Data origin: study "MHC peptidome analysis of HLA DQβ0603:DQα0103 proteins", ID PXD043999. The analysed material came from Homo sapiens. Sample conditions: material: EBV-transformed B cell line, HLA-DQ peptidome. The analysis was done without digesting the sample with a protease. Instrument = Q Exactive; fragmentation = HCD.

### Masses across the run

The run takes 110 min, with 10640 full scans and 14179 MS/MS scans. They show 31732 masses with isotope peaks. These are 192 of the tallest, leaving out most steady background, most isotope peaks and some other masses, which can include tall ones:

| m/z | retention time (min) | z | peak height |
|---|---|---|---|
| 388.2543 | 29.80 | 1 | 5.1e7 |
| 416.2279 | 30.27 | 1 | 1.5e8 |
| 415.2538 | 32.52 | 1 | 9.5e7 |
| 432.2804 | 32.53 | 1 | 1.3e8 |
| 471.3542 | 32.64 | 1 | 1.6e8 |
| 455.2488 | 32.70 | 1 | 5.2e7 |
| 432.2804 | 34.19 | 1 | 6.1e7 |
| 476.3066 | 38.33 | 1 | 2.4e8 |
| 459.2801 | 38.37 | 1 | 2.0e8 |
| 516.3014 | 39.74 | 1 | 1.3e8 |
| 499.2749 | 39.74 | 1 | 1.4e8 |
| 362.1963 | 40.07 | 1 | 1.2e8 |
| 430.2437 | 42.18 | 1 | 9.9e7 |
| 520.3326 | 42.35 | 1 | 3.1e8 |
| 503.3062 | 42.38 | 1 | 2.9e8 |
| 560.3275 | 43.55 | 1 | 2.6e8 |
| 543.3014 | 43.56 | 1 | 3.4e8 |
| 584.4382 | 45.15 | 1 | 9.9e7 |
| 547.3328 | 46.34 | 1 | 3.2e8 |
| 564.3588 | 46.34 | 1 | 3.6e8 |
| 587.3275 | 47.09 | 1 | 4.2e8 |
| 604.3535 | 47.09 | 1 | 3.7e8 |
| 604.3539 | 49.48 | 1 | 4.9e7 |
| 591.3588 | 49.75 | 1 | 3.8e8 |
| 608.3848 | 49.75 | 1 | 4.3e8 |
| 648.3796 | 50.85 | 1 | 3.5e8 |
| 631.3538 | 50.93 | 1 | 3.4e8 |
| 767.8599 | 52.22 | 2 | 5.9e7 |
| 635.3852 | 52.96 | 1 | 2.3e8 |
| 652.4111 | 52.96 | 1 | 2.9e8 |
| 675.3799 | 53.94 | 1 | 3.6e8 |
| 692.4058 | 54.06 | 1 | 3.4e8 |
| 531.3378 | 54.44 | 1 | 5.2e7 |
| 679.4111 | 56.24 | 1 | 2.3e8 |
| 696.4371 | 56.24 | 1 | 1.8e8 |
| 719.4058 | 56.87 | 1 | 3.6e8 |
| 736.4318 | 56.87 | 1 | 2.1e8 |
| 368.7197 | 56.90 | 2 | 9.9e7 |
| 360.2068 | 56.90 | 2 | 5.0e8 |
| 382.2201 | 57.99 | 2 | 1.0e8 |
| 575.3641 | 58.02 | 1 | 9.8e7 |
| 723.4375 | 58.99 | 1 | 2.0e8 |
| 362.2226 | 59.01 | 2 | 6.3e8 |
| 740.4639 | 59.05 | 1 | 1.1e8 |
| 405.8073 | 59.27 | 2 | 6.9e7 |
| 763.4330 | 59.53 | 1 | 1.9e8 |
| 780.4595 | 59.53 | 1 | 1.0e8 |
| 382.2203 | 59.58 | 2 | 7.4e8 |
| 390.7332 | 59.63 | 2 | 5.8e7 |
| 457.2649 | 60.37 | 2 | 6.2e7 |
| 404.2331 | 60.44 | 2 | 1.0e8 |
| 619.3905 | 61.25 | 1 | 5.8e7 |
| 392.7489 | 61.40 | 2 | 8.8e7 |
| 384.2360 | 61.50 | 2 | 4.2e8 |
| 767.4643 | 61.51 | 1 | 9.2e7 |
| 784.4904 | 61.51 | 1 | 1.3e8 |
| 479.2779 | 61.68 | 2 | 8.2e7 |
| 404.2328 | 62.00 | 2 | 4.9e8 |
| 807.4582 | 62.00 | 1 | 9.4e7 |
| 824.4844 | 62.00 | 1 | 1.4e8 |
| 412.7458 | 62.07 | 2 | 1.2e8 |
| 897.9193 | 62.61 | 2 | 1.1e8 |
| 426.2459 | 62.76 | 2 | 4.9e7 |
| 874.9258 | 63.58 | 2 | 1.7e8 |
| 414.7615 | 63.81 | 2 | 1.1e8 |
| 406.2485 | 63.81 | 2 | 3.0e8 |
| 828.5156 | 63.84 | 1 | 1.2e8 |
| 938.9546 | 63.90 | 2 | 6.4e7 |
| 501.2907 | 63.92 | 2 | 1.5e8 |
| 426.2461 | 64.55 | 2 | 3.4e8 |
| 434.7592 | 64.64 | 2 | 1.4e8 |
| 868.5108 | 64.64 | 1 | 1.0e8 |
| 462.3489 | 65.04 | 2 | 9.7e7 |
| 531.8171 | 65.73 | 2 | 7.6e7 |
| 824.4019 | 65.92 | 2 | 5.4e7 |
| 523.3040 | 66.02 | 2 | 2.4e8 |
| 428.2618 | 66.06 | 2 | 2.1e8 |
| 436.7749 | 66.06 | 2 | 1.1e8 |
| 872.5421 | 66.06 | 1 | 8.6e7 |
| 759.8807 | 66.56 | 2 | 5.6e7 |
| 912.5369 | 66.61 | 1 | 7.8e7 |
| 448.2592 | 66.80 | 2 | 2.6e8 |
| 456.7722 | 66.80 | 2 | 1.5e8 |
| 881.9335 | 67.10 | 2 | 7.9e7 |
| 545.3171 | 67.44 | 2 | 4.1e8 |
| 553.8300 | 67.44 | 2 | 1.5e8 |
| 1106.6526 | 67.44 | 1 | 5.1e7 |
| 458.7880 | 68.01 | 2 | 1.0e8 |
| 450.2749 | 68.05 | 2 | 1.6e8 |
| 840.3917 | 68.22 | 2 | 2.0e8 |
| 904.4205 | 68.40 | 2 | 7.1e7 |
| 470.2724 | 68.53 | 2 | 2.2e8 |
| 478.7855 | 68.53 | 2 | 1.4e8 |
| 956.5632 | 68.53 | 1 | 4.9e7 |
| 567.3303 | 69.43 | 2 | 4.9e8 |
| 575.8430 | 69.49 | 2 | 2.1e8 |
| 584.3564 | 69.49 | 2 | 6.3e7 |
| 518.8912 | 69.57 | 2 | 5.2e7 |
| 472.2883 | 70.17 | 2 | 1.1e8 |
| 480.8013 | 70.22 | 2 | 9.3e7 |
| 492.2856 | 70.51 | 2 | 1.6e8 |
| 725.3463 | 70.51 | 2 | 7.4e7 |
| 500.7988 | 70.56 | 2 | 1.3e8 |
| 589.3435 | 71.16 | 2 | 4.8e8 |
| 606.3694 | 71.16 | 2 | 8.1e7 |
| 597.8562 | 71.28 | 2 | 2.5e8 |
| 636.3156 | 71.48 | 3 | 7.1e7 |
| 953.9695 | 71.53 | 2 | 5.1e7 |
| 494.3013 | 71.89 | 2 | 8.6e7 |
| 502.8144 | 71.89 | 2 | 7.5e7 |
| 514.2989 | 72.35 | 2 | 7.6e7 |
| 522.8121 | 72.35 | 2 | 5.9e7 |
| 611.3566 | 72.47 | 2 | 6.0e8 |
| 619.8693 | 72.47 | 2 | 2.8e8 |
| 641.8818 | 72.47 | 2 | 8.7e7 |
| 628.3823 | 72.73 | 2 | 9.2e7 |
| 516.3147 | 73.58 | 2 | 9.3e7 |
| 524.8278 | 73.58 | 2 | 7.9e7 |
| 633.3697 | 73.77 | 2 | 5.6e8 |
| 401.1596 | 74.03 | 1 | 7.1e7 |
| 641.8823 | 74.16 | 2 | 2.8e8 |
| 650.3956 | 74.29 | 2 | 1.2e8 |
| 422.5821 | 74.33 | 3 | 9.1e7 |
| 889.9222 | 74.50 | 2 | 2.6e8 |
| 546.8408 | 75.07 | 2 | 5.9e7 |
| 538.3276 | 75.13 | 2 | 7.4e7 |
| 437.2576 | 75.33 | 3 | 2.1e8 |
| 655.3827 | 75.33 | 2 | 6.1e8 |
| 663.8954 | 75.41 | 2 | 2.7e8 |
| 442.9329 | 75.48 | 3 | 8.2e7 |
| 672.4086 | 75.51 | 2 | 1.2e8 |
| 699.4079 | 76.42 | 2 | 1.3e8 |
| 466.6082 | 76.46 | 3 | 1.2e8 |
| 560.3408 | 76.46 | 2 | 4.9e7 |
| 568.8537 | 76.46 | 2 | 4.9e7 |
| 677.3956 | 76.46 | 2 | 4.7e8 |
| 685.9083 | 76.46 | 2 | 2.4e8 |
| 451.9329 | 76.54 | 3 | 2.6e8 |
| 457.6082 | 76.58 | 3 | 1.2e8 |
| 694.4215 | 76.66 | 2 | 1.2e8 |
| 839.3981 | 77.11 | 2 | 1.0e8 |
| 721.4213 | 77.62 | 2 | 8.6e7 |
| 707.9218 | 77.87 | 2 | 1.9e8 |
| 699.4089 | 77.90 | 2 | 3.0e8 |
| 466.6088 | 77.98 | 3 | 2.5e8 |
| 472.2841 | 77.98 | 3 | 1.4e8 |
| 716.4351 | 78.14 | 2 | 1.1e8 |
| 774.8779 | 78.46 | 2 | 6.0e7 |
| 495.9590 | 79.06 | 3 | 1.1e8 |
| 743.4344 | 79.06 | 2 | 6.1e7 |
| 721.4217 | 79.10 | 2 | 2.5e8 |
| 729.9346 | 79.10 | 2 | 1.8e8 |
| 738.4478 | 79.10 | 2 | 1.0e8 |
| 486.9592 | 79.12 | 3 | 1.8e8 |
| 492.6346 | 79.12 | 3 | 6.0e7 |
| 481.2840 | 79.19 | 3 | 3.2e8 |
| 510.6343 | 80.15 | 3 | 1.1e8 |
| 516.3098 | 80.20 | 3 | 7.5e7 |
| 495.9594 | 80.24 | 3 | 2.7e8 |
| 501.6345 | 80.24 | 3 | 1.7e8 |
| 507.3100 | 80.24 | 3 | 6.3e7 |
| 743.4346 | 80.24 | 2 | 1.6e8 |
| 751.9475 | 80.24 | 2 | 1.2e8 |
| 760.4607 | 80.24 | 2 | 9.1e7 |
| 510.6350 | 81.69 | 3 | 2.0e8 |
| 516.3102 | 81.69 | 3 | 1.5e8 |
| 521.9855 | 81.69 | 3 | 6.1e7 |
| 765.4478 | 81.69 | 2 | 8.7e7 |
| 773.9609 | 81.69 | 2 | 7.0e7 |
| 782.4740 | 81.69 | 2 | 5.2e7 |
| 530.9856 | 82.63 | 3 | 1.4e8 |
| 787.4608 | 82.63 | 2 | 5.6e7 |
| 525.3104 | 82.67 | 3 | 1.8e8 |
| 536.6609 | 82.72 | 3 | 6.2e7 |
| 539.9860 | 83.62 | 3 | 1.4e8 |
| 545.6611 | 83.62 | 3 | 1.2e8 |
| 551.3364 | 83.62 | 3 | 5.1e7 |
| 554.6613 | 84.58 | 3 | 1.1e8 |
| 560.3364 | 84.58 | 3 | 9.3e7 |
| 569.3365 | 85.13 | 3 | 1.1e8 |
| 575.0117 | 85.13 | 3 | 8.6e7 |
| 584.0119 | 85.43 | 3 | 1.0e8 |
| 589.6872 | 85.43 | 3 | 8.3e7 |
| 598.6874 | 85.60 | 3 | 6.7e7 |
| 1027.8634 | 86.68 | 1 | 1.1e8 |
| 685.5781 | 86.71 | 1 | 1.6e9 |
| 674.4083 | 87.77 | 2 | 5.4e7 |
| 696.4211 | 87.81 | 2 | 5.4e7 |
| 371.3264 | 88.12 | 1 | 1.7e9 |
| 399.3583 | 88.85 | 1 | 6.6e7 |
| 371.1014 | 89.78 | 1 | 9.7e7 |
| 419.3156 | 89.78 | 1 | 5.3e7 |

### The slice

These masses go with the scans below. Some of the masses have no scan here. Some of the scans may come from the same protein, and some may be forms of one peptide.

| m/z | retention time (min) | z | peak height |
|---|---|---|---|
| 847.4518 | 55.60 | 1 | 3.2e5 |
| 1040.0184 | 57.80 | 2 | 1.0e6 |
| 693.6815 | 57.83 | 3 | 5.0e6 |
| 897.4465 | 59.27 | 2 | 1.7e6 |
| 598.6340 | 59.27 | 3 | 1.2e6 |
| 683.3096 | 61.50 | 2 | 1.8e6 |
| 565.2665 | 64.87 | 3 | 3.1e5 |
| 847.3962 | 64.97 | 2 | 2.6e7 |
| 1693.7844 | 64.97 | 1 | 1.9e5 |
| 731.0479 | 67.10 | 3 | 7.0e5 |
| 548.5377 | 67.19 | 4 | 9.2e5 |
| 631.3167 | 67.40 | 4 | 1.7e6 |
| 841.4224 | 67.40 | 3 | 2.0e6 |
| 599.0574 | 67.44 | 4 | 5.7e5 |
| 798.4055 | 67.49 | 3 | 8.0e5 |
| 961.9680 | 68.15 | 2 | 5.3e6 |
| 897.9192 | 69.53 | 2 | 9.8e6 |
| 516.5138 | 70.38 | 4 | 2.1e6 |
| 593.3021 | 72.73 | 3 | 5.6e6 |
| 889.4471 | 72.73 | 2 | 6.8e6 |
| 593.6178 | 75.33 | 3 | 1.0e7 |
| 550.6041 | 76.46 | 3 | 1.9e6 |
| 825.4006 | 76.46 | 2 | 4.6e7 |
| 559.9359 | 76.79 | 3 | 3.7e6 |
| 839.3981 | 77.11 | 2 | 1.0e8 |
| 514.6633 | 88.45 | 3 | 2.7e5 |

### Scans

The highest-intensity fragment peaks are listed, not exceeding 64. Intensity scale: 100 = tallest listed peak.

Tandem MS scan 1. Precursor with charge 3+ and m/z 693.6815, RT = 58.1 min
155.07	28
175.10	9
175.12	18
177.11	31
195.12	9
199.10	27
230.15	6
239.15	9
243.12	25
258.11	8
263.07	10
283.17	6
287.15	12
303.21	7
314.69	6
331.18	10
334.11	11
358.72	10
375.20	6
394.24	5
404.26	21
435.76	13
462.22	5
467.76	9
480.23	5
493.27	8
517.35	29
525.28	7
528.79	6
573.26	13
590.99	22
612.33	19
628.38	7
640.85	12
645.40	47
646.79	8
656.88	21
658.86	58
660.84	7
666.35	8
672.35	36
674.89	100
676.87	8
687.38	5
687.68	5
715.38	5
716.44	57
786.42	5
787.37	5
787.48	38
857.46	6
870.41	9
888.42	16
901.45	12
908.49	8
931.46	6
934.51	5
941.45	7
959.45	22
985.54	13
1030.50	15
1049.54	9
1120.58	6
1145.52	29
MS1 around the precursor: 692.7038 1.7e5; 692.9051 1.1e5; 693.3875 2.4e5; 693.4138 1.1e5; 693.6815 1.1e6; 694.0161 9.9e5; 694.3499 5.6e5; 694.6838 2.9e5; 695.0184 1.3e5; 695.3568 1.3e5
Candidate sequences:
- EDLRSWTAADM[Oxidation]AAQITKR (confidence 0.99)
Assigned peaks:
y1	175.12
int TK	230.15
int AAD	258.11
int DM[Oxidation]	263.07
y2	303.21
y5-NH3^2+	314.69
int ADM[Oxidation]	334.11
y6^2+	358.72
y7^2+	394.24
y3	404.26
y8-CH4SO^2+	435.76
y8^2+	467.76
b8^2+	480.23
y9-CH4SO^2+	493.27
y4	517.35
y9^2+	525.28
b10^2+	573.26
y16^3+	612.33
y5-NH3	628.38
y5	645.40
b11^2+	646.79
p-CH4SO^3+	672.35
p-H2O^3+	687.68
y6	716.44
b6	787.37
y7	787.48
b7-H2O	870.41
b7	888.42
a8	931.46
y8	934.51
b8-H2O	941.45
b8	959.45
y9-CH4SO	985.54
b9	1030.50
y9	1049.54
y10	1120.58
b10	1145.52

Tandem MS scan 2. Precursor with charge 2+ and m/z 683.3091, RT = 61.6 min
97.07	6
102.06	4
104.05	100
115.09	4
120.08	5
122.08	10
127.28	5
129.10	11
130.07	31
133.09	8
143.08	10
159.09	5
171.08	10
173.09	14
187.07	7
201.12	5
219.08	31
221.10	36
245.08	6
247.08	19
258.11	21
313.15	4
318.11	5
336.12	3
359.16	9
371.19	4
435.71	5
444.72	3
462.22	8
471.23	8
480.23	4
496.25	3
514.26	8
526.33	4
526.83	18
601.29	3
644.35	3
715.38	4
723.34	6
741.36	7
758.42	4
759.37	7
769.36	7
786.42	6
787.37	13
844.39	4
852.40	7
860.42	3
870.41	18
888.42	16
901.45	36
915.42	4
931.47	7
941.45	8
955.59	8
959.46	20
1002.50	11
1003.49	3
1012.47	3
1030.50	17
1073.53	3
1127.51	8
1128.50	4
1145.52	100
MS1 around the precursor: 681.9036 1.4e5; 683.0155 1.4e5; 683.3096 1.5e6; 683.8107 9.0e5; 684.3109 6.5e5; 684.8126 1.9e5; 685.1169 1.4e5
Against scan 1, the neutral mass is about 713.42 Da lighter. Shared peaks include that scan's b6, b7, b8, b8^2+, b9 and b10. Shifted by that mass: that scan's y8 to 221.10 (y2 here), y9 to 336.12 (y3 here).
Candidate sequences:
- EDLRSWTAADMA (confidence 0.99)
Assigned peaks:
a1	102.06
M immonium	104.05
int AA-CO	115.09
int AA	143.08
W immonium	159.09
int TA	173.09
int AD	187.07
int DM-CO	219.08
y2	221.10
b2	245.08
int DM	247.08
int AAD	258.11
y3-H2O	318.11
y3	336.12
int TAAD	359.16
b7-H2O^2+	435.71
b7^2+	444.72
b8-H2O^2+	471.23
b8^2+	480.23
b4-H2O	496.25
b4	514.26
b5	601.29
b6-H2O	769.36
b6	787.37
b7-H2O	870.41
b7	888.42
a8	931.47
b8-H2O	941.45
b8	959.46
a9	1002.50
b9	1030.50
b10-H2O	1127.51
b10-NH3	1128.50
b10	1145.52

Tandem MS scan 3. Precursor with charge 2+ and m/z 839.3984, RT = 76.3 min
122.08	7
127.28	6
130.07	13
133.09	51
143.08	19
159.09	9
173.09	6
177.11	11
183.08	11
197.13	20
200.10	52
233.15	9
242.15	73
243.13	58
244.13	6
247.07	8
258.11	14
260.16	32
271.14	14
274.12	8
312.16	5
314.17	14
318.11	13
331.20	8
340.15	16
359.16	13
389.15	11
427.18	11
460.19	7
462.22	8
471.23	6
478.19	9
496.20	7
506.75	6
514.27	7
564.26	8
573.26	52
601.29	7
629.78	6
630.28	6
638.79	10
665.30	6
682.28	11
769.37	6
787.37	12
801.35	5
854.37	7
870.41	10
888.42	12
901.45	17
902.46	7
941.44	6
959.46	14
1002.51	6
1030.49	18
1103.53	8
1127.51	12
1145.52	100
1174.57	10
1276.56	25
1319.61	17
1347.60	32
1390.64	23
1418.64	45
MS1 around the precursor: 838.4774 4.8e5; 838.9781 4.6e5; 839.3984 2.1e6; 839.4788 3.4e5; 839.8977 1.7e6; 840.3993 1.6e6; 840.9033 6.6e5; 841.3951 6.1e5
Compared with scan 2, the neutral mass is about 312.18 Da heavier. The peaks in common include scan 2's b5, b6, b7, b8, b9 and b10.
Candidate sequences:
- EDLRSWTAADMAAQI (confidence 0.99)
Assigned peaks:
int AA	143.08
W immonium	159.09
int TA	173.09
int AQ	200.10
y2-H2O	242.15
y2-NH3	243.13
int DM	247.07
int AAD	258.11
y2	260.16
int AAQ	271.14
int SW	274.12
y3-NH3	314.17
int ADM	318.11
b3-H2O	340.15
int TAAD	359.16
int AADM	389.15
b8-H2O^2+	471.23
b9-H2O^2+	506.75
b10-H2O^2+	564.26
b10^2+	573.26
b5	601.29
b11-H2O^2+	629.78
b11-NH3^2+	630.28
b11^2+	638.79
b12-H2O^2+	665.30
b6-H2O	769.37
b6	787.37
b7-H2O	870.41
b7	888.42
b8-H2O	941.44
b8	959.46
b9	1030.49
b10-H2O	1127.51
b10	1145.52
b11	1276.56
a12	1319.61
b12	1347.60
a13	1390.64
b13	1418.64

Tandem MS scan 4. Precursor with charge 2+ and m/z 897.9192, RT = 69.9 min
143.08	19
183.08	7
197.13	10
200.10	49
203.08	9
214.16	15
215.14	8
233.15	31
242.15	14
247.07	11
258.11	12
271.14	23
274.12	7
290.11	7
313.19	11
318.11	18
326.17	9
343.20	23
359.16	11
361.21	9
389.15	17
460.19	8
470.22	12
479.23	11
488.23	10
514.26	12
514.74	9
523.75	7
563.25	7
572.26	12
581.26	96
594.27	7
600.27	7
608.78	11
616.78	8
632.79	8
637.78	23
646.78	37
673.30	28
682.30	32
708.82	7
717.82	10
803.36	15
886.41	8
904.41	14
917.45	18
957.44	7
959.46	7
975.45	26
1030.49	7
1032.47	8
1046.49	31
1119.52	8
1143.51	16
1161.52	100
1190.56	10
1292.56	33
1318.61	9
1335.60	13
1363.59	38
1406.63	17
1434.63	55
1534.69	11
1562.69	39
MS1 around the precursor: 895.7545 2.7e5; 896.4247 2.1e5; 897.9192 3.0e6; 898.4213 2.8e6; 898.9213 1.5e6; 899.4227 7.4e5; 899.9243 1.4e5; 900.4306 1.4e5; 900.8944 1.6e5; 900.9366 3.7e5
Relative to scan 1, the neutral mass is about 284.20 Da lighter. Shared peaks include that scan's b11^2+. Shifted by that mass: that scan's y4 to 233.15 (y2 here), y5 to 361.21 (y3 here).
Candidate sequences:
- EDLRSW[Oxidation]TAADMAAQIT (confidence 0.99)
Assigned peaks:
int AA	143.08
int AQ	200.10
int MA	203.08
int QI-CO	214.16
y2-H2O	215.14
y2	233.15
int QI	242.15
int DM	247.07
int AAD	258.11
int AAQ	271.14
int MAA	274.12
int SW[Oxidation]	290.11
int AQI	313.19
int ADM	318.11
y3-H2O	343.20
int TAAD	359.16
y3	361.21
int AADM	389.15
b8-H2O^2+	479.23
b8^2+	488.23
b4	514.26
b9-H2O^2+	514.74
b9^2+	523.75
b10-H2O^2+	572.26
b10^2+	581.26
b11-H2O^2+	637.78
b11^2+	646.78
b12-H2O^2+	673.30
b12^2+	682.30
b13-H2O^2+	708.82
b13^2+	717.82
b6	803.36
b7-H2O	886.41
b7	904.41
b8-H2O	957.44
b8	975.45
b9	1046.49
b10-H2O	1143.51
b10	1161.52
b11	1292.56
a12	1335.60
b12	1363.59
a13	1406.63
b13	1434.63
a14	1534.69
b14	1562.69

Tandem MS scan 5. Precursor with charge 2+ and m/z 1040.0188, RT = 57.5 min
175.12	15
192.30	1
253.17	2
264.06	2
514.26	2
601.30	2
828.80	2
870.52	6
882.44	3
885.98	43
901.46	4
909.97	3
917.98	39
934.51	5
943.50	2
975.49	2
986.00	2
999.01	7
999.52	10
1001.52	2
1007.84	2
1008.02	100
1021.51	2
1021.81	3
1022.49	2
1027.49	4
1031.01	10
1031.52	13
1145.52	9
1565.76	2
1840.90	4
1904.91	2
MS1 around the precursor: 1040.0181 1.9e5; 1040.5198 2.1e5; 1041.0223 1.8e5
The same neutral mass as scan 1, at another charge. Recurring here: that scan's b10, y1 and y8.
Candidate sequences:
- EDLRSWTAADM[Oxidation]AAQITKR (confidence 0.90)
Assigned peaks:
y1	175.12
b4	514.26
b5	601.30
y8-CH4SO	870.52
y16-CH4SO^2+	885.98
y16^2+	917.98
y8	934.51
y17-CH4SO^2+	943.50
y17^2+	975.49
p-CH4SO^2+	1008.02
p-H2O^2+	1031.01
p-H2O^2+ isotope	1031.52
b10	1145.52
y14	1565.76
b17	1904.91

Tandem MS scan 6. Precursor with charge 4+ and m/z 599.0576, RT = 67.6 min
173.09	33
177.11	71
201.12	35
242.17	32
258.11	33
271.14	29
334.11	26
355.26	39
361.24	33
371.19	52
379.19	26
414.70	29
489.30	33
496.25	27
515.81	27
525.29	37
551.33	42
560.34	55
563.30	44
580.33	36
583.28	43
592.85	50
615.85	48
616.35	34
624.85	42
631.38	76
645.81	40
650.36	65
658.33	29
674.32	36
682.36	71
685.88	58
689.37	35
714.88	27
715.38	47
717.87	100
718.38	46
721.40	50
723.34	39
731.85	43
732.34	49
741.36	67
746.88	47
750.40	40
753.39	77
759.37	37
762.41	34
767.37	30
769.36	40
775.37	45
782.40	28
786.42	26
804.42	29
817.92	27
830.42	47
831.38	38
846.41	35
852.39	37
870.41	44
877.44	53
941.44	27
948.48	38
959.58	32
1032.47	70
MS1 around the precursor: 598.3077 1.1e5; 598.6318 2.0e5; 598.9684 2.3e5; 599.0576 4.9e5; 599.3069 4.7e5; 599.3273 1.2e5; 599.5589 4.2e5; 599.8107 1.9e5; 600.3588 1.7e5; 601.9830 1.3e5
Relative to scan 1, this peptide measures about 314.18 Da heavier. Shifted by that mass, divided by the ion's charge: that scan's y1 to 489.30 (y3 here), y5 to 959.58 (y7 here), y6^2+ to 515.81 (y8^2+ here), y7^2+ to 551.33 (y9^2+ here), y8^2+ to 624.85 (y10^2+ here).
Candidate sequences:
- EDLRSWTAADM[Oxidation]AAQITKRKW (confidence 0.90)
Assigned peaks:
int AAD	258.11
int AAQ	271.14
int ADM[Oxidation]	334.11
y3	489.30
b4-H2O	496.25
y8^2+	515.81
y9^2+	551.33
b5-H2O	583.28
y10-CH4SO^2+	592.85
y10^2+	624.85
y11-CH4SO^2+	650.36
y11^2+	682.36
y12-CH4SO^2+	685.88
y12^2+	717.87
y13-CH4SO^2+	721.40
y13^2+	753.39
b6-H2O	769.36
b7-H2O	870.41
b8-H2O	941.44
y7	959.58

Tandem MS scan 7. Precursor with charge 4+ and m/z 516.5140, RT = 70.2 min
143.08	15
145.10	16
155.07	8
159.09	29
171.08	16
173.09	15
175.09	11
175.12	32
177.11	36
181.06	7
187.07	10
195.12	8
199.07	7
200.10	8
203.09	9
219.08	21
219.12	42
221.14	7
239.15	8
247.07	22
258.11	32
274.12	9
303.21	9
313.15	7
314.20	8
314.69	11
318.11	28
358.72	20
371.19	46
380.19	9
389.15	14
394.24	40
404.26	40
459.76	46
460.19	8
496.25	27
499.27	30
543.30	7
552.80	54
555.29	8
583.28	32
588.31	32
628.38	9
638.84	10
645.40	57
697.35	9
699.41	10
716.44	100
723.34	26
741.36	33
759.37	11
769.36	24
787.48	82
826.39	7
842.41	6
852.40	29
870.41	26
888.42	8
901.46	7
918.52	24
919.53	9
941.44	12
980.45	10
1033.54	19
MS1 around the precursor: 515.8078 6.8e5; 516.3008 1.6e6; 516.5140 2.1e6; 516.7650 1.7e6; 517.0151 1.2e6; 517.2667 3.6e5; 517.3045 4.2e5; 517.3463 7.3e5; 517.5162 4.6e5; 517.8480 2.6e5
Relative to scan 1, the neutral mass is about 16.00 Da lighter. Recurring here: that scan's y1, y2, y3, y5, y6, y6^2+, y7 and y7^2+. Shifted by that mass, divided by the ion's charge: scan 1's y8 to 918.52, y8^2+ to 459.76, y9 to 1033.54.
Candidate sequences:
- EDLRSWTAADMAAQITKR (confidence 0.99)
Assigned peaks:
int AA	143.08
int TA-CO	145.10
W immonium	159.09
int TA	173.09
y1	175.12
int AD	187.07
int AQ	200.10
int MA	203.09
int DM-CO	219.08
int DM	247.07
int AAD	258.11
int SW	274.12
y2	303.21
y5-H2O^2+	314.20
y5-NH3^2+	314.69
int ADM	318.11
y6^2+	358.72
int AADM	389.15
y7^2+	394.24
y3	404.26
y8^2+	459.76
b4-H2O	496.25
int LRSW	543.30
y10^2+	552.80
b5-H2O	583.28
y11^2+	588.31
y5-NH3	628.38
y12^2+	638.84
y5	645.40
y6-NH3	699.41
y6	716.44
b6-H2O	769.36
y7	787.48
b7-H2O	870.41
b7	888.42
y8	918.52
b8-H2O	941.44
y9	1033.54

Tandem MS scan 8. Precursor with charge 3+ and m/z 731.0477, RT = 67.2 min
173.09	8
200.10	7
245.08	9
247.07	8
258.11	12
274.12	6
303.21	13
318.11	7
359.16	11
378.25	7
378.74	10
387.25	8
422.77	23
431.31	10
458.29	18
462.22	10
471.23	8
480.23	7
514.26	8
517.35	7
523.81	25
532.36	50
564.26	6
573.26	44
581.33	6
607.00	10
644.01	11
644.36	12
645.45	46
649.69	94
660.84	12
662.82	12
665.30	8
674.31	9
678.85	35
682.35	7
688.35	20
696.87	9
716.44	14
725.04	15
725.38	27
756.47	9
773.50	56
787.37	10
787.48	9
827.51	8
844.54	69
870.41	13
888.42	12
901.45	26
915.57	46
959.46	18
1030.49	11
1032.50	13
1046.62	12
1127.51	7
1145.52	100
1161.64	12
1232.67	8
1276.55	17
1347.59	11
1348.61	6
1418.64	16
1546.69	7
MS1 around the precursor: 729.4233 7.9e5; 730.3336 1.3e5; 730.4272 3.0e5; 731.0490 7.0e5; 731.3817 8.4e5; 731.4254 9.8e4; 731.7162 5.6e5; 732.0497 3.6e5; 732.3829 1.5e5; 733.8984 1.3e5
Compared with scan 7, this peptide measures about 128.09 Da heavier. The peaks in common include that scan's b7. Shifted by that mass: scan 7's y1 to 303.21 (y2 here), y2 to 431.31 (y3 here), y3 to 532.36 (y4 here), y5 to 773.50 (y6 here), y6 to 844.54 (y7 here).
Candidate sequences:
- EDLRSWTAADMAAQITKRK (confidence 0.99)
Assigned peaks:
int TA	173.09
int AQ	200.10
b2	245.08
int DM	247.07
int AAD	258.11
int SW	274.12
y2	303.21
int ADM	318.11
int TAAD	359.16
y6-H2O^2+	378.25
y6-NH3^2+	378.74
y6^2+	387.25
y7^2+	422.77
y3	431.31
y8^2+	458.29
b8-H2O^2+	471.23
b8^2+	480.23
b4	514.26
y9^2+	523.81
y4	532.36
b10-H2O^2+	564.26
b10^2+	573.26
y10^2+	581.33
y5	645.45
y17^3+	649.69
b12-H2O^2+	665.30
b12^2+	674.31
p-H2O^3+	725.04
p-NH3^3+	725.38
y6-NH3	756.47
y6	773.50
b6	787.37
y7-NH3	827.51
y7	844.54
b7-H2O	870.41
b7	888.42
y8	915.57
b8	959.46
b9	1030.49
y9	1046.62
b10-H2O	1127.51
b10	1145.52
y10	1161.64
y11	1232.67
b11	1276.55
b12	1347.59
b13	1418.64
b14	1546.69

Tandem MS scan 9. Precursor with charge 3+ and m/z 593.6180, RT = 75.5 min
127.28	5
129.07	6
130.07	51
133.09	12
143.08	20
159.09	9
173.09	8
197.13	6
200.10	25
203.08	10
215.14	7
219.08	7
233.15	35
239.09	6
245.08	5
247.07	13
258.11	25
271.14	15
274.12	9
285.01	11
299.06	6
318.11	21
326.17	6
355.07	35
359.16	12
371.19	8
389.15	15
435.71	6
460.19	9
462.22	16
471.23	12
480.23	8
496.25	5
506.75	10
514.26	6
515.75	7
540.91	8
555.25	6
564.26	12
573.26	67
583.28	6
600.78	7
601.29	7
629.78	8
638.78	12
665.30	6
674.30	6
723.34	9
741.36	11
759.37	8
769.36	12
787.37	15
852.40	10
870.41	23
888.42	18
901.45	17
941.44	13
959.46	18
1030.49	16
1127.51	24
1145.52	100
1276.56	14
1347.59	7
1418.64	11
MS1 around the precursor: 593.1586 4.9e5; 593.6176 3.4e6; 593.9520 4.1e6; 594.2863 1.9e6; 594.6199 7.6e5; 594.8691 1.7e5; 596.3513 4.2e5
Against scan 4, the neutral mass is about 15.99 Da lighter. Recurring here: that scan's b4 and y2. Shifted by that mass, divided by the ion's charge: that scan's b6 to 787.37, b7 to 888.42, b8 to 959.46, b8^2+ to 480.23, b9 to 1030.49.
Candidate sequences:
- EDLRSWTAADMAAQIT (confidence 0.99)
Assigned peaks:
int AA	143.08
W immonium	159.09
int TA	173.09
int AQ	200.10
int MA	203.08
y2-H2O	215.14
int DM-CO	219.08
y2	233.15
b2	245.08
int DM	247.07
int AAD	258.11
int AAQ	271.14
int SW	274.12
int ADM	318.11
int TAAD	359.16
int AADM	389.15
b7-H2O^2+	435.71
b8-H2O^2+	471.23
b8^2+	480.23
b4-H2O	496.25
b9-H2O^2+	506.75
b4	514.26
b9^2+	515.75
b10-H2O^2+	564.26
b10^2+	573.26
b5-H2O	583.28
b5	601.29
b11-H2O^2+	629.78
b11^2+	638.78
b12-H2O^2+	665.30
b12^2+	674.30
y14-NH3^2+	759.37
b6-H2O	769.36
b6	787.37
b7-H2O	870.41
b7	888.42
b8-H2O	941.44
b8	959.46
b9	1030.49
b10-H2O	1127.51
b10	1145.52
b11	1276.56
b12	1347.59
b13	1418.64

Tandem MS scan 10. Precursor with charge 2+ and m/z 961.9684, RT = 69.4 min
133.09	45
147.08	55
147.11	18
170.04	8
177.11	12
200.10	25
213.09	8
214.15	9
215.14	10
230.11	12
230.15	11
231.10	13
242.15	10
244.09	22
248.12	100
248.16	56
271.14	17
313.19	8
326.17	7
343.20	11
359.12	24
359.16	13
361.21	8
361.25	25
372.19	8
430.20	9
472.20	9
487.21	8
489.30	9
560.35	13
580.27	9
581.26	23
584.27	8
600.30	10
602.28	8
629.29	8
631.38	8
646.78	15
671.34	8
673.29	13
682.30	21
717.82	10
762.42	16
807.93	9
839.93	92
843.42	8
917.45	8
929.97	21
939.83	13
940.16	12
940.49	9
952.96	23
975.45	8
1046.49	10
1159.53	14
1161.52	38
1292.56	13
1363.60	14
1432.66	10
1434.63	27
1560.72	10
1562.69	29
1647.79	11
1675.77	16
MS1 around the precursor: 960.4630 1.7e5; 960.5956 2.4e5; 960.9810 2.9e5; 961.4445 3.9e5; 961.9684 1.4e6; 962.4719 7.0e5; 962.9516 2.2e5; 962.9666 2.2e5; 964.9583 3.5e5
Compared with scan 4, this peptide measures about 128.10 Da heavier. Recurring here: that scan's b10^2+, b11, b11^2+, b12, b12^2+, b13, b13^2+ and b14. Moved by the same mass: scan 4's y2 to 361.25 (y3 here), y3 to 489.30 (y4 here).
Candidate sequences:
- EDLRSW[Oxidation]TAADMAAQITK (confidence 0.99)
Assigned peaks:
y1	147.11
int AQ	200.10
int QI-CO	214.15
int IT	215.14
y2-H2O	230.15
int QI	242.15
y2	248.16
int AAQ	271.14
int AQI	313.19
int QIT	343.20
int TAAD	359.16
y3	361.25
y4	489.30
y5	560.35
b10^2+	581.26
b5-NH3	584.27
y6	631.38
b11^2+	646.78
b12-H2O^2+	673.29
b12^2+	682.30
b13^2+	717.82
y7	762.42
y15^2+	839.93
p-H2O^2+	952.96
b8	975.45
b9	1046.49
b10	1161.52
b11	1292.56
b12	1363.60
b13	1434.63
b14	1562.69
a15	1647.79
b15	1675.77

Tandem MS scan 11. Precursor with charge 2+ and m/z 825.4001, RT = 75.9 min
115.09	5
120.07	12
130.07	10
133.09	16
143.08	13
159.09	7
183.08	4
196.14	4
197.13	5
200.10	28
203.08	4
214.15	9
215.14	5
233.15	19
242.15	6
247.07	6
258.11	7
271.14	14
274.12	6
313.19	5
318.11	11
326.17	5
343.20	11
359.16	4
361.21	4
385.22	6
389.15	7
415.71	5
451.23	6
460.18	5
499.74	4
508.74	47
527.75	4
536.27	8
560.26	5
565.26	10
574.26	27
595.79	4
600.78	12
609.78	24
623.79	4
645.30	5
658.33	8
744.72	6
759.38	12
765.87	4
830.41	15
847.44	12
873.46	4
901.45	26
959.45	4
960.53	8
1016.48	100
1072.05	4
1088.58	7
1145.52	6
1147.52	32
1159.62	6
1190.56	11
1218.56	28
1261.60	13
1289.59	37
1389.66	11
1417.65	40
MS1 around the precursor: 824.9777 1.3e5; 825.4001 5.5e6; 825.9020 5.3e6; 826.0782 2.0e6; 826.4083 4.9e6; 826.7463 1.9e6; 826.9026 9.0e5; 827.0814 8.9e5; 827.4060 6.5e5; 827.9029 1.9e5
Relative to scan 9, the neutral mass is about 129.05 Da lighter. Recurring here: scan 9's y2. Shifted by that mass, divided by the ion's charge: that scan's b4 to 385.22 (b3 here), b6 to 658.33 (b5 here), b7 to 759.38 (b6 here), b8 to 830.41 (b7 here), b8^2+ to 415.71 (b7^2+ here).
Candidate sequences:
- DLRSWTAADMAAQIT (confidence 0.99)
Assigned peaks:
int AA-CO	115.09
y1	120.07
int AA	143.08
W immonium	159.09
int AQ	200.10
int MA	203.08
int QI-CO	214.15
y2-H2O	215.14
y2	233.15
int QI	242.15
int DM	247.07
int AAD	258.11
int AAQ	271.14
int SW	274.12
int AQI	313.19
int ADM	318.11
y3-H2O	343.20
int TAAD	359.16
y3	361.21
b3	385.22
int AADM	389.15
b7^2+	415.71
b8^2+	451.23
b9-H2O^2+	499.74
b9^2+	508.74
b10-H2O^2+	565.26
b10^2+	574.26
b11-H2O^2+	600.78
b11^2+	609.78
b12^2+	645.30
b5	658.33
b6	759.38
b14^2+	765.87
b7	830.41
a8	873.46
b8	901.45
b9	1016.48
b10	1147.52
a11	1190.56
b11	1218.56
a12	1261.60
b12	1289.59
a13	1389.66
b13	1417.65

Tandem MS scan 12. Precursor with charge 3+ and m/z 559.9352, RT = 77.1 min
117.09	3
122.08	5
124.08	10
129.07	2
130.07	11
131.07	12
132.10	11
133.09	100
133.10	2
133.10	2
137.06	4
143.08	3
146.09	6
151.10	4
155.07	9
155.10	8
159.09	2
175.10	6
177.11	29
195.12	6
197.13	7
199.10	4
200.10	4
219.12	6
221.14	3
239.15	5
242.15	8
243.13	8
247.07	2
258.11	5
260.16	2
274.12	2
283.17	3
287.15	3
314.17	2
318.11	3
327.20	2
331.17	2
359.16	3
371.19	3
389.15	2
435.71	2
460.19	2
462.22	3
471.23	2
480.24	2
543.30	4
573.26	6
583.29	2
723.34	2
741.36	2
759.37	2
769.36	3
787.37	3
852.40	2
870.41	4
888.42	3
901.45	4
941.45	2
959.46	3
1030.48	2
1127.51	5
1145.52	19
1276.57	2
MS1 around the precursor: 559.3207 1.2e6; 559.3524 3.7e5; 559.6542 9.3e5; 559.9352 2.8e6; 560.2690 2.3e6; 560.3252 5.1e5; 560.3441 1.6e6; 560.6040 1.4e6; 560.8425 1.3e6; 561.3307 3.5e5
Same neutral mass as scan 3, in a different charge state. Recurring here: that scan's b6, b7, b8, b10, b10^2+, b11 and y2.
Candidate sequences:
- EDLRSWTAADMAAQI (confidence 0.99)
Assigned peaks:
y1	132.10
W immonium	159.09
y2-H2O	242.15
y2-NH3	243.13
int AAD	258.11
y2	260.16
int MAA	274.12
y3-NH3	314.17
int ADM	318.11
int TAAD	359.16
int AADM	389.15
b7-H2O^2+	435.71
b8-H2O^2+	471.23
b8^2+	480.24
int LRSW	543.30
b10^2+	573.26
b5-H2O	583.29
b6-H2O	769.36
b6	787.37
b7-H2O	870.41
b7	888.42
b8-H2O	941.45
b8	959.46
b10-H2O	1127.51
b10	1145.52
b11	1276.57

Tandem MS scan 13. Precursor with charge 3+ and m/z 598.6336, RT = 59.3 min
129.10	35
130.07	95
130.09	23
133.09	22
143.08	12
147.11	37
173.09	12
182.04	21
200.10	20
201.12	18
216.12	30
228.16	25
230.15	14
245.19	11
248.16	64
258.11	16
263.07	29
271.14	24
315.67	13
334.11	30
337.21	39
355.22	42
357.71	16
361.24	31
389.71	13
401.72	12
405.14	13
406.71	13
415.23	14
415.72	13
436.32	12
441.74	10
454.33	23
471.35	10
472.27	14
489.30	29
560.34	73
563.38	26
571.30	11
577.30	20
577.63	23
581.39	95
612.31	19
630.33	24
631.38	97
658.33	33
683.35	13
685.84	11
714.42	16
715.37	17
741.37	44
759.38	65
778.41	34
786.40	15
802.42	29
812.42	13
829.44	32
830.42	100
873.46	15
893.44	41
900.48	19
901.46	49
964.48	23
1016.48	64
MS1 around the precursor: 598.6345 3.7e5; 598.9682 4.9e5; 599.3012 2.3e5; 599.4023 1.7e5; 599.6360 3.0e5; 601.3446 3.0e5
Compared with scan 10, this peptide measures about 129.04 Da lighter. Recurring here: scan 10's y1, y2, y3, y4, y5 and y6.
Candidate sequences:
- DLRSWTAADM[Oxidation]AAQITK (confidence 0.99)
Assigned peaks:
y1-H2O	129.10
y1-NH3	130.09
int AA	143.08
y1	147.11
int TA	173.09
int AQ	200.10
a2	201.12
y2-H2O	230.15
y2	248.16
int AAD	258.11
int DM[Oxidation]	263.07
int AAQ	271.14
int ADM[Oxidation]	334.11
y7-CH4SO^2+	357.71
y3	361.24
y7^2+	389.71
int AADM[Oxidation]	405.14
b7-H2O^2+	406.71
b7^2+	415.72
y4-NH3	472.27
y4	489.30
y5	560.34
p-CH4SO^3+	577.30
p-CH4SO^3+ isotope	577.63
y6	631.38
b5	658.33
y7-CH4SO	714.42
b6-H2O	741.37
b6	759.38
y7	778.41
a7	802.42
b7-H2O	812.42
y8-CH4SO	829.44
b7	830.42
a8	873.46
y8	893.44
y9-CH4SO	900.48
b8	901.46
y9	964.48
b9	1016.48

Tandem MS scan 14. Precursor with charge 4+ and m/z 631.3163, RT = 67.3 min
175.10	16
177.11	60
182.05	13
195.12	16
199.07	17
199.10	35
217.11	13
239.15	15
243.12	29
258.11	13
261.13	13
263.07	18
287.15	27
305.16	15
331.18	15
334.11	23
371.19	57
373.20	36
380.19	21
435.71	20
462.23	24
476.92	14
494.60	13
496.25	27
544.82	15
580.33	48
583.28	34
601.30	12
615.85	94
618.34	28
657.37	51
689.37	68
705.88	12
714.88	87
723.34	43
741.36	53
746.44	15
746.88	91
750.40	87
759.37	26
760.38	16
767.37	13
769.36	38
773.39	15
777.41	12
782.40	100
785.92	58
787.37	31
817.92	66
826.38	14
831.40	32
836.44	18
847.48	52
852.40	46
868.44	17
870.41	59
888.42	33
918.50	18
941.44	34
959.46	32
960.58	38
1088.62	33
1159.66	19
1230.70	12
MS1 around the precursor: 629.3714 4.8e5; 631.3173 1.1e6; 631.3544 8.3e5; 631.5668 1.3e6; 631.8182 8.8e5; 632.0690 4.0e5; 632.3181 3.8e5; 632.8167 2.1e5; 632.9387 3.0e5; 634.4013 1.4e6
Against scan 6, this peptide measures about 129.03 Da heavier. Moved by the same mass, divided by the ion's charge: that scan's y3 to 618.34 (y4 here), y7 to 1088.62 (y8 here), y8^2+ to 580.33 (y9^2+ here), y9^2+ to 615.85 (y10^2+ here), y10^2+ to 689.37 (y11^2+ here).
Candidate sequences:
- EDLRSWTAADM[Oxidation]AAQITKRKWE (confidence 0.99)
Assigned peaks:
int AAD	258.11
int DM[Oxidation]	263.07
int ADM[Oxidation]	334.11
b7-H2O^2+	435.71
b4-H2O	496.25
y8^2+	544.82
y9^2+	580.33
b5-H2O	583.28
b5	601.30
y10^2+	615.85
y4	618.34
y11-CH4SO^2+	657.37
y11^2+	689.37
y12-CH4SO^2+	714.88
y5	746.44
y12^2+	746.88
y13-CH4SO^2+	750.40
b6-H2O	769.36
y13-H2O^2+	773.39
y13^2+	782.40
y14-CH4SO^2+	785.92
b6	787.37
y14^2+	817.92
y15-CH4SO^2+	836.44
y6	847.48
y15^2+	868.44
b7-H2O	870.41
b7	888.42
b8-H2O	941.44
b8	959.46
y8	1088.62
y9	1159.66
y10	1230.70

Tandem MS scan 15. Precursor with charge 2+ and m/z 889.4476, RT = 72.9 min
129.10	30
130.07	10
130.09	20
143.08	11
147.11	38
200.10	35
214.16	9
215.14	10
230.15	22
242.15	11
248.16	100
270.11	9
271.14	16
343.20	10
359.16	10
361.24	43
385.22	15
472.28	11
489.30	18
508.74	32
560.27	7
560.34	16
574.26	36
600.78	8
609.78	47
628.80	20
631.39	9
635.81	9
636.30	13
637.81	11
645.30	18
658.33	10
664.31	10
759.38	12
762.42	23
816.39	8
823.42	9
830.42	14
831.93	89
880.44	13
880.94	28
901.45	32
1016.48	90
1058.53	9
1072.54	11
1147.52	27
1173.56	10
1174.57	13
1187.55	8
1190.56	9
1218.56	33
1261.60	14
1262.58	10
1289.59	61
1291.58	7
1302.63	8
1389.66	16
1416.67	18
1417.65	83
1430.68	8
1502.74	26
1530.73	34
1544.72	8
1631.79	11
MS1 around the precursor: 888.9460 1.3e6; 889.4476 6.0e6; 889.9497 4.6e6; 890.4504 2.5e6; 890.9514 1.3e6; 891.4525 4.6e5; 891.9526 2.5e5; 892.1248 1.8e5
Relative to scan 13, the neutral mass is about 16.00 Da lighter. Recurring here: that scan's b7, b8, b9, y1, y2, y3, y4 and y5. Moved by the same mass: that scan's y7 to 762.42.
Candidate sequences:
- DLRSWTAADMAAQITK (confidence 0.99)
Assigned peaks:
y1-H2O	129.10
y1-NH3	130.09
int AA	143.08
y1	147.11
int AQ	200.10
int QI-CO	214.16
int IT	215.14
y2-H2O	230.15
int QI	242.15
y2	248.16
int AAQ	271.14
int QIT	343.20
int TAAD	359.16
y3	361.24
b3	385.22
y4-NH3	472.28
y4	489.30
b9^2+	508.74
y5	560.34
b10^2+	574.26
b11-H2O^2+	600.78
b11^2+	609.78
b12^2+	645.30
b5	658.33
b6	759.38
y7	762.42
b15^2+	816.39
y15-NH3^2+	823.42
b7	830.42
y15^2+	831.93
p-H2O^2+	880.44
p-NH3^2+	880.94
b8	901.45
b9	1016.48
b10	1147.52
a11	1190.56
b11	1218.56
a12	1261.60
b12	1289.59
a13	1389.66
b13	1417.65
a14	1502.74
b14	1530.73
b15	1631.79

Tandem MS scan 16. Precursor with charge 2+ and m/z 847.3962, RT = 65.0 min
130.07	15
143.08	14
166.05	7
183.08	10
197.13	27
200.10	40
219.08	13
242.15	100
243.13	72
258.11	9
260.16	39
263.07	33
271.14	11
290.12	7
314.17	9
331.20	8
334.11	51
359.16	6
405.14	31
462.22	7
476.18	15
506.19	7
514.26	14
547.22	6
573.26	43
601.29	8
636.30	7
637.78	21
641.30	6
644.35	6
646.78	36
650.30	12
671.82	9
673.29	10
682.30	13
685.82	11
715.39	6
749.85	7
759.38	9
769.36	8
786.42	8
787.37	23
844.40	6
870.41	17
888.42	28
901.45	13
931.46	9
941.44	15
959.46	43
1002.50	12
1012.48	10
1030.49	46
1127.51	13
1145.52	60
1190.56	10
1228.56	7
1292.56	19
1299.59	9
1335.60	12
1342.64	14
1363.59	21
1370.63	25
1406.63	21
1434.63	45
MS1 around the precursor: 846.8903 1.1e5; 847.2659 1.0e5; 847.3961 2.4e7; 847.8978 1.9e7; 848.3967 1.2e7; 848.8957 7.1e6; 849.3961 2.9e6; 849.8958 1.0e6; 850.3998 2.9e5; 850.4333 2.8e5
Against scan 12, the neutral mass is about 15.99 Da heavier. Recurring here: scan 12's b6, b7, b8, b10, b10^2+ and y2. Moved by the same mass: that scan's b11 to 1292.56.
Candidate sequences:
- EDLRSWTAADM[Oxidation]AAQI (confidence 0.99)
Assigned peaks:
int AA	143.08
int AQ	200.10
int M[Oxidation]A	219.08
y2-H2O	242.15
y2-NH3	243.13
int AAD	258.11
y2	260.16
int DM[Oxidation]	263.07
int AAQ	271.14
int M[Oxidation]AA	290.12
y3-NH3	314.17
y3	331.20
int ADM[Oxidation]	334.11
int TAAD	359.16
int AADM[Oxidation]	405.14
b4	514.26
b10^2+	573.26
b5	601.29
b11-H2O^2+	637.78
b11^2+	646.78
b12-H2O^2+	673.29
b12^2+	682.30
a6	759.38
b6-H2O	769.36
b6	787.37
b7-H2O	870.41
b7	888.42
a8	931.46
b8-H2O	941.44
b8	959.46
a9	1002.50
b9-H2O	1012.48
b9	1030.49
b10-H2O	1127.51
b10	1145.52
b11-CH4SO	1228.56
b11	1292.56
b12-CH4SO	1299.59
a12	1335.60
b12	1363.59
b13-CH4SO	1370.63
a13	1406.63
b13	1434.63

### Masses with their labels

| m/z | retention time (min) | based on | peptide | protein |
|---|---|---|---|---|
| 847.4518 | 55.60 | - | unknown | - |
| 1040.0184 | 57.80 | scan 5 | EDLRSWTAADM[Oxidation]AAQITKR | HLA-A (or a close relative) |
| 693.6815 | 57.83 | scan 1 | EDLRSWTAADM[Oxidation]AAQITKR | HLA-A (or a close relative) |
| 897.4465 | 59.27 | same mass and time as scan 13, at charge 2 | DLRSWTAADM[Oxidation]AAQITK | HLA-A (or a close relative) |
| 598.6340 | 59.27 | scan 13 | DLRSWTAADM[Oxidation]AAQITK | HLA-A (or a close relative) |
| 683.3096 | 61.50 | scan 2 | EDLRSWTAADMA | HLA-A (or a close relative) |
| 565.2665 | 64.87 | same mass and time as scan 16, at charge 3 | EDLRSWTAADM[Oxidation]AAQI | HLA-A (or a close relative) |
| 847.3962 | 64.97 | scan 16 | EDLRSWTAADM[Oxidation]AAQI | HLA-A (or a close relative) |
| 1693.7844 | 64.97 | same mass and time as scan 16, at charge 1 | EDLRSWTAADM[Oxidation]AAQI | HLA-A (or a close relative) |
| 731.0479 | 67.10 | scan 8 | EDLRSWTAADMAAQITKRK | HLA-A (or a close relative) |
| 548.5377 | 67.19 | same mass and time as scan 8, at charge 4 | EDLRSWTAADMAAQITKRK | HLA-A (or a close relative) |
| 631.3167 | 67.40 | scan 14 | EDLRSWTAADM[Oxidation]AAQITKRKWE | HLA-A (or a close relative) |
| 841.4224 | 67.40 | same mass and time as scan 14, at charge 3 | EDLRSWTAADM[Oxidation]AAQITKRKWE | HLA-A (or a close relative) |
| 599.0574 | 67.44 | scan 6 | EDLRSWTAADM[Oxidation]AAQITKRKW | HLA-A (or a close relative) |
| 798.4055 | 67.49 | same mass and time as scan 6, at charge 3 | EDLRSWTAADM[Oxidation]AAQITKRKW | HLA-A (or a close relative) |
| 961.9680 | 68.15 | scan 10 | EDLRSW[Oxidation]TAADMAAQITK | HLA-A (or a close relative) |
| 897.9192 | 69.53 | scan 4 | EDLRSW[Oxidation]TAADMAAQIT | HLA-A (or a close relative) |
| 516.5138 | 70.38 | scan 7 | EDLRSWTAADMAAQITKR | HLA-A (or a close relative) |
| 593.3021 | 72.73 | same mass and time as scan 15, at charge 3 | DLRSWTAADMAAQITK | HLA-A (or a close relative) |
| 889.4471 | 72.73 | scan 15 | DLRSWTAADMAAQITK | HLA-A (or a close relative) |
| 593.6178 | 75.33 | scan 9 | EDLRSWTAADMAAQIT | HLA-A (or a close relative) |
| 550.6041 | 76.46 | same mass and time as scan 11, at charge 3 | DLRSWTAADMAAQIT | HLA-A (or a close relative) |
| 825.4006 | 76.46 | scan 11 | DLRSWTAADMAAQIT | HLA-A (or a close relative) |
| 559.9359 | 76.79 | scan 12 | EDLRSWTAADMAAQI | HLA-A (or a close relative) |
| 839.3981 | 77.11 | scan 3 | EDLRSWTAADMAAQI | HLA-A (or a close relative) |
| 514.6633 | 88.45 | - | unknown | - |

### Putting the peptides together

- Scans 1, 2, 3, 4, 5, 6, 7, 8, 9, 10, 11, 12, 13, 14, 15 and 16: 10 peptides of HLA class I histocompatibility antigen, A alpha chain (HLA-A, P04439). These scans cover residues 152-172 of its 365 residues. Each could also come from a close relative.